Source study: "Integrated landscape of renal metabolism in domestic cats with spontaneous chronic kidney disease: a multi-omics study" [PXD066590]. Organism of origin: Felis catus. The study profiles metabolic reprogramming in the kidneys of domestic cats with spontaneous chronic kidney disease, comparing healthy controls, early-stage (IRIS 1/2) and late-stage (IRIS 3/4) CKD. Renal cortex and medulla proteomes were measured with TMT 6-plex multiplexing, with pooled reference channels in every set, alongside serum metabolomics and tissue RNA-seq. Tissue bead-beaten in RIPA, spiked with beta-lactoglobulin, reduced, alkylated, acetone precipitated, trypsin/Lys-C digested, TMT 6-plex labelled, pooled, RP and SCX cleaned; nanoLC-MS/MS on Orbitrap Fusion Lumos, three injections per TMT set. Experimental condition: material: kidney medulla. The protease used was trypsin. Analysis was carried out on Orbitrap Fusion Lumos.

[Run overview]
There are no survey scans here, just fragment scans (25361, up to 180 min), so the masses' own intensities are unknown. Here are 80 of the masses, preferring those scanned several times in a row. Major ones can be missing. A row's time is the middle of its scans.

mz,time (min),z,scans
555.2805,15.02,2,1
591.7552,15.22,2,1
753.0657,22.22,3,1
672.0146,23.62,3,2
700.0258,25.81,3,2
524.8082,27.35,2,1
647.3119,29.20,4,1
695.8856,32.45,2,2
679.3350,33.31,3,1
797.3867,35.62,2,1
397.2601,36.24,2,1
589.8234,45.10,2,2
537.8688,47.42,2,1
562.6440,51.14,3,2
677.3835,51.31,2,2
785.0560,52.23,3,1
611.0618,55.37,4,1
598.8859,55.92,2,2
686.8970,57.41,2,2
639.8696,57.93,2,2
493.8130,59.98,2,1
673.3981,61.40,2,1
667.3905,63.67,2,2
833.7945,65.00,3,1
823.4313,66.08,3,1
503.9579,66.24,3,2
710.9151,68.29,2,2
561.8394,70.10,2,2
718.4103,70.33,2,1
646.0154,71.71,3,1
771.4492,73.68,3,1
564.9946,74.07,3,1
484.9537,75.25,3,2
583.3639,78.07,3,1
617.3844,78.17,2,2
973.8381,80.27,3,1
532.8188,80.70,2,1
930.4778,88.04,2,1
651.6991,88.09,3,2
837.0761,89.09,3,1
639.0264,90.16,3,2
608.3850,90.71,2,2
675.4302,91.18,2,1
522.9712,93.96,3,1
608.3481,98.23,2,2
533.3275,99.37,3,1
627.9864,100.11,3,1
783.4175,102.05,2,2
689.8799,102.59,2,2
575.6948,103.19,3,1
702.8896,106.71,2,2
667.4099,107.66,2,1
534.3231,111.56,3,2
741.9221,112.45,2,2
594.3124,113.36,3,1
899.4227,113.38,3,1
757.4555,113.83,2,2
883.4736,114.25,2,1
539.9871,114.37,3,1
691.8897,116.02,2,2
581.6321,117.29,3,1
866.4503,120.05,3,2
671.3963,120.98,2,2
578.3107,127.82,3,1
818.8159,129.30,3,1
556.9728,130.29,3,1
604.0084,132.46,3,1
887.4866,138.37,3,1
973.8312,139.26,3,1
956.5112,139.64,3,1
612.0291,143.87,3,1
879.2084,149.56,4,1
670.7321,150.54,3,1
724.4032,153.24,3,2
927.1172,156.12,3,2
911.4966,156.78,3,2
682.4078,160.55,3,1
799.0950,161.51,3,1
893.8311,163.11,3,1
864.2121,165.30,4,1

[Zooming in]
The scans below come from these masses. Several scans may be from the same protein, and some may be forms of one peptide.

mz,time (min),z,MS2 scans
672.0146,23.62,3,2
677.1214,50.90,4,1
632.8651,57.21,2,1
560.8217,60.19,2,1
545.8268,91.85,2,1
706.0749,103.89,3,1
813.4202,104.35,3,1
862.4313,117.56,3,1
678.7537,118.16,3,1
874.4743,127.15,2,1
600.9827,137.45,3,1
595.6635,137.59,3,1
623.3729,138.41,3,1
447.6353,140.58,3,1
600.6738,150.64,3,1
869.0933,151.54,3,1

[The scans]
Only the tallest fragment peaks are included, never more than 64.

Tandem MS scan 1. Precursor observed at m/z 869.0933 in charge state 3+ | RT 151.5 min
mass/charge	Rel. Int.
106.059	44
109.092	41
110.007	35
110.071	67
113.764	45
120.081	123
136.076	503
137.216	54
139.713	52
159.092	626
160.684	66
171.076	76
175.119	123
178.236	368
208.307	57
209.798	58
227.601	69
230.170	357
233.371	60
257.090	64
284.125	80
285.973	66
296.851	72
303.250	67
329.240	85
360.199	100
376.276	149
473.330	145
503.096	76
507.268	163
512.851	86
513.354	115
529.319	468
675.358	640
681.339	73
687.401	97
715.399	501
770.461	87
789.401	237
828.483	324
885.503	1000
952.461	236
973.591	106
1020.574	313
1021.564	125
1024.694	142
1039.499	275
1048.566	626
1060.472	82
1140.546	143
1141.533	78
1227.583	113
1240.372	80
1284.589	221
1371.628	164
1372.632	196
Suggested sequence: [+229.1629]-GLEWLGYWSGSTSYNPAFQGR, almost certain
Fragment matches: [(120.081, "immonium F"), (136.076, "immonium Y"), (159.092, "immonium W"), (175.119, "y1"), (230.170, "whole tag"), (360.199, "y3"), (507.268, "y4"), (529.319, "b3"), (675.358, "y6"), (687.401, "a4"), (715.399, "b4"), (789.401, "y7"), (828.483, "b5"), (885.503, "b6"), (952.461, "y8"), (1020.574, "a7"), (1039.499, "y9"), (1048.566, "b7"), (1140.546, "y10"), (1227.583, "y11"), (1284.589, "y12"), (1371.628, "y13"), (1372.632, "y13 isotope")]

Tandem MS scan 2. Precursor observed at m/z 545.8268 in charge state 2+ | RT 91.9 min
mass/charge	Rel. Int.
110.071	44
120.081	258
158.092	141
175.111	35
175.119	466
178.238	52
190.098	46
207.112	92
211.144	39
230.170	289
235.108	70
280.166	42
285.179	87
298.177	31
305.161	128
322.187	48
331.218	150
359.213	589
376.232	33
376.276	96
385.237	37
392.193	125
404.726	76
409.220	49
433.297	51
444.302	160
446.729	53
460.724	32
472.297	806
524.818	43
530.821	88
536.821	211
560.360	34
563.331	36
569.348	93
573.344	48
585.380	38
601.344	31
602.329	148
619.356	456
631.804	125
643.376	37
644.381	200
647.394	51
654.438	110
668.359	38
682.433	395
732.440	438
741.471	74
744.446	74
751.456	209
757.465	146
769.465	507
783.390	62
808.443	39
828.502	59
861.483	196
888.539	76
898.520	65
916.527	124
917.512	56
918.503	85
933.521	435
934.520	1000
Suggested sequence: [+229.1629]-EIPLSFR, almost certain
Fragment matches: [(120.081, "immonium F"), (158.092, "y1-NH3"), (175.119, "y1"), (207.112, "SF-CO internal"), (211.144, "IP internal"), (230.170, "whole tag"), (235.108, "SF internal"), (280.166, "PLS-H2O internal"), (298.177, "PLS internal"), (305.161, "y2-NH3"), (322.187, "y2"), (331.218, "a1"), (359.213, "b1"), (392.193, "y3-NH3"), (409.220, "y3"), (444.302, "a2"), (472.297, "b2"), (536.821, "precursor-H2O^2"), (569.348, "b3"), (601.344, "y5-H2O"), (602.329, "y5-NH3"), (619.356, "y5"), (654.438, "a4"), (682.433, "b4"), (732.440, "y6"), (741.471, "a5"), (751.456, "b5-H2O"), (769.465, "b5"), (888.539, "a6"), (898.520, "b6-H2O"), (916.527, "b6")]
Looks chimeric with: [+229.1629]-EITALAPSTM[+15.9949]K[+229.1629] (3+), giving y1 376.276, b3 573.344, b4 644.381, b5 757.465, y5 808.443, b6 828.502

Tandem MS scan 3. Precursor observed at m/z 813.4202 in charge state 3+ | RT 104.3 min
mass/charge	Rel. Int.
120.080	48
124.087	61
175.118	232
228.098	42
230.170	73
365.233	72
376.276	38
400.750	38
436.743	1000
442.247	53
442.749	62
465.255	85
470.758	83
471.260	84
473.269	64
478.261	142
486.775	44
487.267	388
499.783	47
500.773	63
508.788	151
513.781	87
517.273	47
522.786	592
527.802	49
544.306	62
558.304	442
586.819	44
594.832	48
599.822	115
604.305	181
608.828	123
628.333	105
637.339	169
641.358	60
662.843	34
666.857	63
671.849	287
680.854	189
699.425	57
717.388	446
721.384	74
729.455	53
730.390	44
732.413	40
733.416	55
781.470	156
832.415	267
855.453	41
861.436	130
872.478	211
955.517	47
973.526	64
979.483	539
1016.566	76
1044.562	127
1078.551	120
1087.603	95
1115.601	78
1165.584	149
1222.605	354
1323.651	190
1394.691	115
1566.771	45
Suggested sequence: [+229.1629]-RGTGGVDTAATGSVFDISNLDR, almost certain
Fragment matches: [(120.080, "immonium F"), (175.118, "y1"), (230.170, "whole tag"), (436.743, "b7^2"), (478.261, "b8-H2O^2"), (487.267, "b8^2"), (513.781, "b9-H2O^2"), (517.273, "y4"), (522.786, "b9^2"), (558.304, "b10^2"), (599.822, "b11-H2O^2"), (604.305, "y5"), (608.828, "b11^2"), (628.333, "b12-H2O^2"), (637.339, "b12^2"), (641.358, "b5-NH3"), (671.849, "b13-H2O^2"), (680.854, "b13^2"), (717.388, "y6"), (721.384, "b14-H2O^2"), (730.390, "b14^2"), (832.415, "y7"), (855.453, "b7-NH3"), (861.436, "b16^2"), (872.478, "b7"), (955.517, "b8-H2O"), (973.526, "b8"), (979.483, "y8"), (1016.566, "a9"), (1044.562, "b9"), (1078.551, "y9"), (1087.603, "a10"), (1115.601, "b10"), (1165.584, "y10"), (1222.605, "y11"), (1323.651, "y12"), (1394.691, "y13"), (1566.771, "y15")]

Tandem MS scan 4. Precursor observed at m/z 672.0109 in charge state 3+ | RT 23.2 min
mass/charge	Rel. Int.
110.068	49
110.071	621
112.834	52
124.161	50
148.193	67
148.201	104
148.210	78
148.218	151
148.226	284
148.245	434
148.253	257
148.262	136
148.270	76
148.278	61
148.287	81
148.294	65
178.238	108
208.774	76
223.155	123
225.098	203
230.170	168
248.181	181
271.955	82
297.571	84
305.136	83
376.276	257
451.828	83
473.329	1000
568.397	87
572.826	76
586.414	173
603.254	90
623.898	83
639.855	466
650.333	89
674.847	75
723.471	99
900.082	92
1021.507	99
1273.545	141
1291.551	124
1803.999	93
Suggested sequence: HSQSYSLSEGSQHLPK[+229.1629], highly likely
Fragment matches: [(110.071, "immonium H"), (225.098, "b2"), (230.170, "whole tag"), (376.276, "y1"), (473.329, "y2"), (586.414, "y3"), (603.254, "b5"), (723.471, "y4"), (1273.545, "b12-H2O"), (1291.551, "b12")]

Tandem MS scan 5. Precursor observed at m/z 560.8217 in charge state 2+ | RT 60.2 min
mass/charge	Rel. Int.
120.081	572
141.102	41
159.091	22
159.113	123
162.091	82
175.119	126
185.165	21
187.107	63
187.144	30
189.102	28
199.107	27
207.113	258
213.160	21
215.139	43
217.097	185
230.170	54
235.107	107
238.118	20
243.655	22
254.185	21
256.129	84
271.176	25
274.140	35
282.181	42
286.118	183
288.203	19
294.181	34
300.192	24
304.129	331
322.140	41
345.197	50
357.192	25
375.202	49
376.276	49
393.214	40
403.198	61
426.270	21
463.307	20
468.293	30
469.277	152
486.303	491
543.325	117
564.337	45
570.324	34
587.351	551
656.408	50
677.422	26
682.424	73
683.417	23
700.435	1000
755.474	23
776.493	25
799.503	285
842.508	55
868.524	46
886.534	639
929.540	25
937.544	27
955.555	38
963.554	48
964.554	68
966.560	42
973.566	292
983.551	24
Suggested sequence: FSSVLTPTLR, almost certain
Fragment matches: [(120.081, "immonium F"), (159.113, "SV-CO internal"), (175.119, "y1"), (185.165, "VL-CO internal"), (187.107, "SV internal"), (187.144, "LT-CO internal"), (199.107, "TP internal"), (207.113, "a2"), (213.160, "VL internal"), (215.139, "LT internal"), (217.097, "b2-H2O"), (235.107, "b2"), (256.129, "SSV-H2O internal"), (271.176, "y2-NH3"), (274.140, "SSV internal"), (282.181, "SVL-H2O internal"), (288.203, "y2"), (294.181, "y5^2"), (300.192, "SVL internal"), (304.129, "b3-H2O"), (322.140, "b3"), (403.198, "b4-H2O"), (468.293, "y4-H2O"), (469.277, "y4-NH3"), (486.303, "y4"), (570.324, "y5-NH3"), (587.351, "y5"), (682.424, "y6-H2O"), (700.435, "y6"), (799.503, "y7"), (868.524, "y8-H2O"), (886.534, "y8"), (955.555, "y9-H2O"), (973.566, "y9")]

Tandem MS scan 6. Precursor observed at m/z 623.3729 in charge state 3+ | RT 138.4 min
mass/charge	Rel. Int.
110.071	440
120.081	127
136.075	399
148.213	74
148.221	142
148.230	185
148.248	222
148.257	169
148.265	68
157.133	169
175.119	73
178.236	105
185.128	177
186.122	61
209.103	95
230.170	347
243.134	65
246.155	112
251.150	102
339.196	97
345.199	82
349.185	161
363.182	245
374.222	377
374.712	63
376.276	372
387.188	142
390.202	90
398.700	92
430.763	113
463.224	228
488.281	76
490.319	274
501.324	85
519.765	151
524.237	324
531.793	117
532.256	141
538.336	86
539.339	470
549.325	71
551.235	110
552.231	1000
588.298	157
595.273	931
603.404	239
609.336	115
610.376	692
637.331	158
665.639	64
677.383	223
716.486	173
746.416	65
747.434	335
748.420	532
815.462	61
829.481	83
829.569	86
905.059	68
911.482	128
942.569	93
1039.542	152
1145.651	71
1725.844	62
Suggested sequence: [+229.1629]-ATFQAYQILINK[+229.1629], almost certain
Fragment matches: [(120.081, "immonium F"), (136.075, "immonium Y"), (230.170, "whole tag"), (376.276, "y1"), (490.319, "y2"), (549.325, "b3"), (603.404, "y3"), (677.383, "b4"), (716.486, "y4"), (748.420, "b5"), (829.569, "y5"), (911.482, "b6"), (1039.542, "b7")]

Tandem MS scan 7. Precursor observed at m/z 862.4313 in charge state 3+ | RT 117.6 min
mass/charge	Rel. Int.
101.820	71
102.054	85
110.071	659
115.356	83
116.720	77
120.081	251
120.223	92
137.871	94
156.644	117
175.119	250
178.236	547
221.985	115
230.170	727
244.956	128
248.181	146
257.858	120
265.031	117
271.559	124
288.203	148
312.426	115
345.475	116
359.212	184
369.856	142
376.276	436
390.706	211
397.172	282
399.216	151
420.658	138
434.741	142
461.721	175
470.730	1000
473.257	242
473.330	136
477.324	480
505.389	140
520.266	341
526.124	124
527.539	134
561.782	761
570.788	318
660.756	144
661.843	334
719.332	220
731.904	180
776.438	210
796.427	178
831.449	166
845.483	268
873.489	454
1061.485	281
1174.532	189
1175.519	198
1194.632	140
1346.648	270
Suggested sequence: [+229.1629]-ALC[+57.0215]NHDVTVTAIGIGDMFHER, highly likely
Fragment matches: [(102.054, "immonium E"), (110.071, "immonium H"), (120.081, "immonium F"), (175.119, "y1"), (230.170, "whole tag"), (461.721, "b6-H2O^2"), (470.730, "b6^2"), (520.266, "b7^2"), (561.782, "b8-H2O^2"), (570.788, "b8^2"), (661.843, "b10-H2O^2"), (719.332, "y5"), (1061.485, "y9"), (1346.648, "y12")]

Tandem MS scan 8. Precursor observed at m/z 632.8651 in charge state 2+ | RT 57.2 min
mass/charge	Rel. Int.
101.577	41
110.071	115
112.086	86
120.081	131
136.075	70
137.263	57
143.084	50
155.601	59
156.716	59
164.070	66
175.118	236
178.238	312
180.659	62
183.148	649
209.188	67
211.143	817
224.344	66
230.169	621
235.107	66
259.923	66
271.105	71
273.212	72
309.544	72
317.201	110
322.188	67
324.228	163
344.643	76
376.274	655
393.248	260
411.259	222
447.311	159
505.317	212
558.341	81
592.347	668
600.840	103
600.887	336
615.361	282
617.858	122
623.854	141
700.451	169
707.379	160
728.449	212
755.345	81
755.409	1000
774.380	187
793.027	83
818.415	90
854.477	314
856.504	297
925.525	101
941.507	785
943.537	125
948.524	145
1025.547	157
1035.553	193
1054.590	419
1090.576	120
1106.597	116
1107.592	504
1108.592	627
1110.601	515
Suggested sequence: [+229.1629]-SLQGIQSFR, almost certain
Fragment matches: [(112.086, "immonium R-NH3"), (120.081, "immonium F"), (175.118, "y1"), (230.169, "whole tag"), (317.201, "b1"), (322.188, "y2"), (558.341, "b3"), (615.361, "b4"), (623.854, "precursor-H2O^2"), (700.451, "a5"), (707.379, "y6"), (728.449, "b5"), (818.415, "y7-NH3"), (856.504, "b6"), (925.525, "b7-H2O"), (943.537, "b7"), (948.524, "y8")]

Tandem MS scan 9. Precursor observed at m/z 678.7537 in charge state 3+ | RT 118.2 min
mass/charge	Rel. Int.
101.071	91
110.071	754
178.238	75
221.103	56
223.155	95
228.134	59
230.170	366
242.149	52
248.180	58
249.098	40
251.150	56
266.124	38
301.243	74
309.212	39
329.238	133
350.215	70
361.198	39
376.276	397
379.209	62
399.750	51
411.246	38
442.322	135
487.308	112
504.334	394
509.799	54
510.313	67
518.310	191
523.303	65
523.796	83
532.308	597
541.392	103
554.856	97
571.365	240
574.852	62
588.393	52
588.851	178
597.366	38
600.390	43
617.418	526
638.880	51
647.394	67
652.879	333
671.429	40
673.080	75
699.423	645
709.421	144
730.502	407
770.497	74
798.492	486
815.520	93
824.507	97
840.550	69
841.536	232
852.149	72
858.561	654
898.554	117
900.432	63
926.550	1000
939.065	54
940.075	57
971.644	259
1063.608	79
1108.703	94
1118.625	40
Suggested sequence: [+229.1629]-VLEQVQHIQLLQK[+229.1629], almost certain
Fragment matches: [(101.071, "immonium Q"), (110.071, "immonium H"), (223.155, "HI-CO internal"), (228.134, "QV internal"), (230.170, "whole tag"), (242.149, "IQ internal"), (251.150, "HI internal"), (266.124, "QH internal"), (301.243, "a1"), (309.212, "y3^2"), (329.238, "b1"), (376.276, "y1"), (379.209, "QHI internal"), (442.322, "b2"), (487.308, "y2-NH3"), (504.334, "y2"), (523.303, "b7-H2O^2"), (523.796, "b7-NH3^2"), (532.308, "b7^2"), (554.856, "y7^2"), (571.365, "b3"), (588.851, "b8^2"), (600.390, "y3-NH3"), (617.418, "y3"), (652.879, "b9^2"), (671.429, "a4"), (673.080, "precursor-NH3^3"), (699.423, "b4"), (709.421, "b10^2"), (730.502, "y4"), (770.497, "a5"), (798.492, "b5"), (841.536, "y5-NH3"), (858.561, "y5"), (898.554, "a6"), (926.550, "b6"), (971.644, "y6"), (1063.608, "b7"), (1108.703, "y7")]

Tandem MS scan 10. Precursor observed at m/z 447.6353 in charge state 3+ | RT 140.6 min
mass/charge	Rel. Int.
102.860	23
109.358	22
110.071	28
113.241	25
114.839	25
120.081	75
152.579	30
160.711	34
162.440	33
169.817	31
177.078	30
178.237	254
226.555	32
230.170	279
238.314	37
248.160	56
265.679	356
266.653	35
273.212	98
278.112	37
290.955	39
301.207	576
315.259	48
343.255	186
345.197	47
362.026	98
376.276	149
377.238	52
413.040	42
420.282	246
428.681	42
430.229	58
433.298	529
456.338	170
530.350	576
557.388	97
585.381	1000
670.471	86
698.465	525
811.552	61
Suggested sequence: [+229.1629]-LLELLPGK[+229.1629], almost certain
Fragment matches: [(230.170, "whole tag"), (265.679, "y3^2"), (315.259, "a1"), (343.255, "b1"), (376.276, "y1"), (433.298, "y2"), (456.338, "b2"), (530.350, "y3"), (557.388, "a3"), (585.381, "b3"), (670.471, "a4"), (698.465, "b4"), (811.552, "b5")]

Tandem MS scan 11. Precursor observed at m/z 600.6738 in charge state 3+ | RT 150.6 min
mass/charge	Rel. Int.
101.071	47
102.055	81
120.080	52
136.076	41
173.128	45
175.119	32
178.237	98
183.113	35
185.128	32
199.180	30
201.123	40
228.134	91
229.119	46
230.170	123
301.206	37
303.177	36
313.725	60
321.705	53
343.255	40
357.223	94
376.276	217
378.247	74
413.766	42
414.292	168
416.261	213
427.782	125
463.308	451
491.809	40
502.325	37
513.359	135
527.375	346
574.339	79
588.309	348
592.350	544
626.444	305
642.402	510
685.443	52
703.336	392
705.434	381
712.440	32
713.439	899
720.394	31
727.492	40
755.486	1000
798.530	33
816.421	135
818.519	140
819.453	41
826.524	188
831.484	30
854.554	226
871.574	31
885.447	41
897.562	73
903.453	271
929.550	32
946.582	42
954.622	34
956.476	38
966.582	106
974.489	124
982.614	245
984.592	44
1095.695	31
Suggested sequence: [+229.1629]-LAVEALASLDGDLAGR, almost certain
Fragment matches: [(102.055, "immonium E"), (173.128, "SL-CO internal"), (175.119, "y1"), (183.113, "SL-H2O internal"), (185.128, "AL internal"), (201.123, "SL internal"), (229.119, "VE internal"), (230.170, "whole tag"), (303.177, "y3"), (343.255, "b1"), (414.292, "b2"), (416.261, "y4"), (513.359, "b3"), (588.309, "y6"), (642.402, "b4"), (685.443, "a5"), (703.336, "y7"), (713.439, "b5"), (798.530, "a6"), (816.421, "y8"), (826.524, "b6"), (885.447, "y9-H2O"), (897.562, "b7"), (903.453, "y9"), (956.476, "y10-H2O"), (966.582, "b8-H2O"), (974.489, "y10"), (984.592, "b8")]

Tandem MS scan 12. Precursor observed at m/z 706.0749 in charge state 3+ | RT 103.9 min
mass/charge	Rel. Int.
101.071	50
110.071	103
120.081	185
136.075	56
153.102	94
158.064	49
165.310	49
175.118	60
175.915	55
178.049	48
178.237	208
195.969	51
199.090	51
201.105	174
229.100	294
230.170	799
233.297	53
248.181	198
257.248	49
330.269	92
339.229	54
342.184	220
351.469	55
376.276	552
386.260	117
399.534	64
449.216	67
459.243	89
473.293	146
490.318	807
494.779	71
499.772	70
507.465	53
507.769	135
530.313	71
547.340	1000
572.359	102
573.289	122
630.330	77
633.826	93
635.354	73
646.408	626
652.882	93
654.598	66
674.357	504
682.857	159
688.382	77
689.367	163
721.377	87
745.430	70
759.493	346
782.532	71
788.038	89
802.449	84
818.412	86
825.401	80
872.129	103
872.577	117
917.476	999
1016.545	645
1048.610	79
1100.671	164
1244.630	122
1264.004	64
Suggested sequence: VK[+229.1629]DTEDVPMILVGNK[+229.1629], almost certain
Fragment matches: [(201.105, "PM-CO internal"), (229.100, "PM internal"), (230.170, "whole tag"), (342.184, "PMI internal"), (376.276, "y1"), (459.243, "b6^2"), (473.293, "y2-NH3"), (490.318, "y2"), (499.772, "b7-H2O^2"), (530.313, "y3-NH3"), (547.340, "y3"), (572.359, "b3"), (646.408, "y4"), (759.493, "y5"), (802.449, "b5"), (872.577, "y6"), (917.476, "b6"), (1016.545, "b7"), (1100.671, "y8"), (1244.630, "b9")]

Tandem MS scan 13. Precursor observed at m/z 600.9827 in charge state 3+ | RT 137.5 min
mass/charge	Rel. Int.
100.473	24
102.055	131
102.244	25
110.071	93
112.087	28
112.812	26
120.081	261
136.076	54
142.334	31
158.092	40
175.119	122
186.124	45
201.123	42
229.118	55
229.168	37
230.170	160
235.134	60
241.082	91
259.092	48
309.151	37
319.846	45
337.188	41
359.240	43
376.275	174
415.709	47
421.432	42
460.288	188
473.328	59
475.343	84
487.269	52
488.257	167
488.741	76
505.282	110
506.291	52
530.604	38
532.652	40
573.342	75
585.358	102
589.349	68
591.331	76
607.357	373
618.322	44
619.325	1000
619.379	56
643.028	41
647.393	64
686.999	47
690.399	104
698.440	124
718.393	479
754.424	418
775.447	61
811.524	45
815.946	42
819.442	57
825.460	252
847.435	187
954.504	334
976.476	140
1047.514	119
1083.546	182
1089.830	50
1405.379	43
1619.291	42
Suggested sequence: [+229.1629]-SSTNVEEAFFTLAR, almost certain
Fragment matches: [(102.055, "immonium E"), (112.087, "immonium R-NH3"), (120.081, "immonium F"), (158.092, "y1-NH3"), (175.119, "y1"), (201.123, "VE-CO internal"), (229.118, "VE internal"), (230.170, "whole tag"), (241.082, "EE-H2O internal"), (259.092, "EE internal"), (359.240, "y3"), (460.288, "y4"), (487.269, "b3-H2O"), (505.282, "b3"), (589.349, "y5-H2O"), (591.331, "a4"), (607.357, "y5"), (619.325, "b4"), (690.399, "a5"), (718.393, "b5"), (754.424, "y6"), (819.442, "a6"), (825.460, "y7"), (847.435, "b6"), (954.504, "y8"), (976.476, "b7"), (1047.514, "b8"), (1083.546, "y9")]

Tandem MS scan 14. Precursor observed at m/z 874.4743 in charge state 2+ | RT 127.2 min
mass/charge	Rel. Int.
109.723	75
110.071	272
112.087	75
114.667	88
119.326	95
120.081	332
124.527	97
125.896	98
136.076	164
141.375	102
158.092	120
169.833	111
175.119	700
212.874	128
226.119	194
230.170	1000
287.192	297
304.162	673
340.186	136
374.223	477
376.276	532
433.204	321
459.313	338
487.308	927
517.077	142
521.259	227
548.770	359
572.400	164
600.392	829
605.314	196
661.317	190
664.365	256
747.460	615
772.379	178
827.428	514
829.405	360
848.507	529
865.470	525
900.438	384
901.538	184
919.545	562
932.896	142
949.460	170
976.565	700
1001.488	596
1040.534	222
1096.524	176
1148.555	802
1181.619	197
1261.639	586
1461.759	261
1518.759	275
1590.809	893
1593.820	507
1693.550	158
Suggested sequence: [+229.1629]-GSLLFTAGPLEEER, almost certain
Fragment matches: [(112.087, "immonium R-NH3"), (120.081, "immonium F"), (158.092, "y1-NH3"), (175.119, "y1"), (226.119, "AGP internal"), (230.170, "whole tag"), (287.192, "b1"), (304.162, "y2"), (340.186, "PLE internal"), (374.223, "b2"), (433.204, "y3"), (459.313, "a3"), (487.308, "b3"), (572.400, "a4"), (600.392, "b4"), (747.460, "b5"), (772.379, "y6"), (829.405, "y7"), (848.507, "b6"), (865.470, "precursor-H2O^2"), (900.438, "y8"), (901.538, "b7-H2O"), (919.545, "b7"), (976.565, "b8"), (1001.488, "y9"), (1148.555, "y10"), (1261.639, "y11"), (1461.759, "y13")]

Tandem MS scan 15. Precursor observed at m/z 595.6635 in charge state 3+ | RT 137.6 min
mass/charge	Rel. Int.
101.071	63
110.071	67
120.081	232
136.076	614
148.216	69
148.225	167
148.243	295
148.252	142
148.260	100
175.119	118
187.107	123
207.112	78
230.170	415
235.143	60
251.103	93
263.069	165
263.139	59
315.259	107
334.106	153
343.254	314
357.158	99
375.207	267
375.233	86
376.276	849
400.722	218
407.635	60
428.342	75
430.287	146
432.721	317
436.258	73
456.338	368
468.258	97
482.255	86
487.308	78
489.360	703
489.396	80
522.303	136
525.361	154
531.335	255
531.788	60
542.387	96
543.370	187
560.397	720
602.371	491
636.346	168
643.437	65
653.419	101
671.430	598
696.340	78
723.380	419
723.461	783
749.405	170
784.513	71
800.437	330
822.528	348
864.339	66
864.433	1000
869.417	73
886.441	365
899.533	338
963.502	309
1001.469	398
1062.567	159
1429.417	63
Suggested sequence: [+229.1629]-IISQLDYSNFSIR, almost certain
Fragment matches: [(101.071, "immonium Q"), (120.081, "immonium F"), (136.076, "immonium Y"), (175.119, "y1"), (230.170, "whole tag"), (315.259, "a1"), (343.254, "b1"), (375.233, "y3"), (428.342, "a2"), (456.338, "b2"), (522.303, "y4"), (525.361, "b3-H2O"), (543.370, "b3"), (636.346, "y5"), (643.437, "a4"), (653.419, "b4-H2O"), (671.430, "b4"), (723.380, "y6"), (784.513, "b5"), (869.417, "y7-NH3"), (886.441, "y7"), (899.533, "b6"), (1001.469, "y8")]

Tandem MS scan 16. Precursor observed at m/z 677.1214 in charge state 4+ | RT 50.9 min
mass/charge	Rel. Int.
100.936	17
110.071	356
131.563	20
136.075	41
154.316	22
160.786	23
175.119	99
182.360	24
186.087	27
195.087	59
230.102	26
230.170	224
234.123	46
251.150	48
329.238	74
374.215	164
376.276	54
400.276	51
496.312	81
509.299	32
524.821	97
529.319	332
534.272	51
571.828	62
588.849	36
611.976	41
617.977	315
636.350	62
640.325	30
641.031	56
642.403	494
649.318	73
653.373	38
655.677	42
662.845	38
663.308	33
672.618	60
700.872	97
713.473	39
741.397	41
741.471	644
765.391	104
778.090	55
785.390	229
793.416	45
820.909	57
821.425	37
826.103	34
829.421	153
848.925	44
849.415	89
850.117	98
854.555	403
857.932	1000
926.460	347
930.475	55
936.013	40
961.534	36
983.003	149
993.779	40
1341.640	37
Suggested sequence: [+229.1629]-VAELVLHGQEEEK[+229.1629]PAQDQAR, almost certain
Fragment matches: [(110.071, "immonium H"), (175.119, "y1"), (186.087, "GQ internal"), (195.087, "HG internal"), (230.170, "whole tag"), (251.150, "LH internal"), (329.238, "b1"), (374.215, "y3"), (400.276, "b2"), (496.312, "b7^2"), (524.821, "b8^2"), (529.319, "b3"), (571.828, "y8^2"), (588.849, "b9^2"), (617.977, "y14^3"), (636.350, "y9^2"), (641.031, "b13^3"), (642.403, "b4"), (653.373, "b10^2"), (655.677, "y15^3"), (672.618, "precursor-H2O^4"), (700.872, "y10^2"), (713.473, "a5"), (741.471, "b5"), (765.391, "y11^2"), (778.090, "b17^3"), (785.390, "y7"), (820.909, "y12-NH3^2"), (829.421, "y12^2"), (848.925, "y13-H2O^2"), (849.415, "y13-NH3^2"), (854.555, "b6"), (857.932, "y13^2"), (926.460, "y14^2"), (983.003, "y15^2")]

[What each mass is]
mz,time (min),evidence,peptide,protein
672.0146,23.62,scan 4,HSQSYSLSEGSQHLPK[+229.1629],ANXA13
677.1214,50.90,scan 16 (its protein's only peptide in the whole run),[+229.1629]-VAELVLHGQEEEK[+229.1629]PAQDQAR,FAM114A1 (rests on one peptide)
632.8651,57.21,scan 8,[+229.1629]-SLQGIQSFR,COL6A2
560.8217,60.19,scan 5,FSSVLTPTLR,FGA
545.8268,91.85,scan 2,[+229.1629]-EIPLSFR,MMP7
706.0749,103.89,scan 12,VK[+229.1629]DTEDVPMILVGNK[+229.1629],RAP1A
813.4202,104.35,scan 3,[+229.1629]-RGTGGVDTAATGSVFDISNLDR,CKMT1B
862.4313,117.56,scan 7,[+229.1629]-ALC[+57.0215]NHDVTVTAIGIGDMFHER,COL6A2
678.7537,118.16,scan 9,[+229.1629]-VLEQVQHIQLLQK[+229.1629],FGA
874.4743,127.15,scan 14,[+229.1629]-GSLLFTAGPLEEER,Biliverdin reductase catalytic domain-containing protein (A0ABI7VQR8)
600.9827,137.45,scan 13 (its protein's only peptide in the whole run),[+229.1629]-SSTNVEEAFFTLAR,RAB8A (rests on one peptide)
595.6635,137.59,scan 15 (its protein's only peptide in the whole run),[+229.1629]-IISQLDYSNFSIR,ACYP2 (rests on one peptide)
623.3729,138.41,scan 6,[+229.1629]-ATFQAYQILINK[+229.1629],ANXA13
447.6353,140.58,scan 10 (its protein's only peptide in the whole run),[+229.1629]-LLELLPGK[+229.1629],CPSF7 (rests on one peptide)
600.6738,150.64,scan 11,[+229.1629]-LAVEALASLDGDLAGR,CKB
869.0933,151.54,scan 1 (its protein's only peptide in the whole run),[+229.1629]-GLEWLGYWSGSTSYNPAFQGR,IgH variable region (A0A291NGX4) (rests on one peptide)

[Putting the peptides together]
- Scans 4 and 6: 2 peptides of Annexin (ANXA13, A0ABI7YC11). These scans cover residues 5-20 and 248-259 of its 357 residues.
- Scans 5 and 9: 2 peptides of Fibrinogen alpha chain (FGA, A0ABI7Z0H7). These scans cover residues 145-157 and 568-577 of its 901 residues.
- Scans 7 and 8: 2 peptides of VWFA domain-containing protein (COL6A2, A0ABI8AFK9). These scans cover residues 125-133 and 750-770 of its 1010 residues.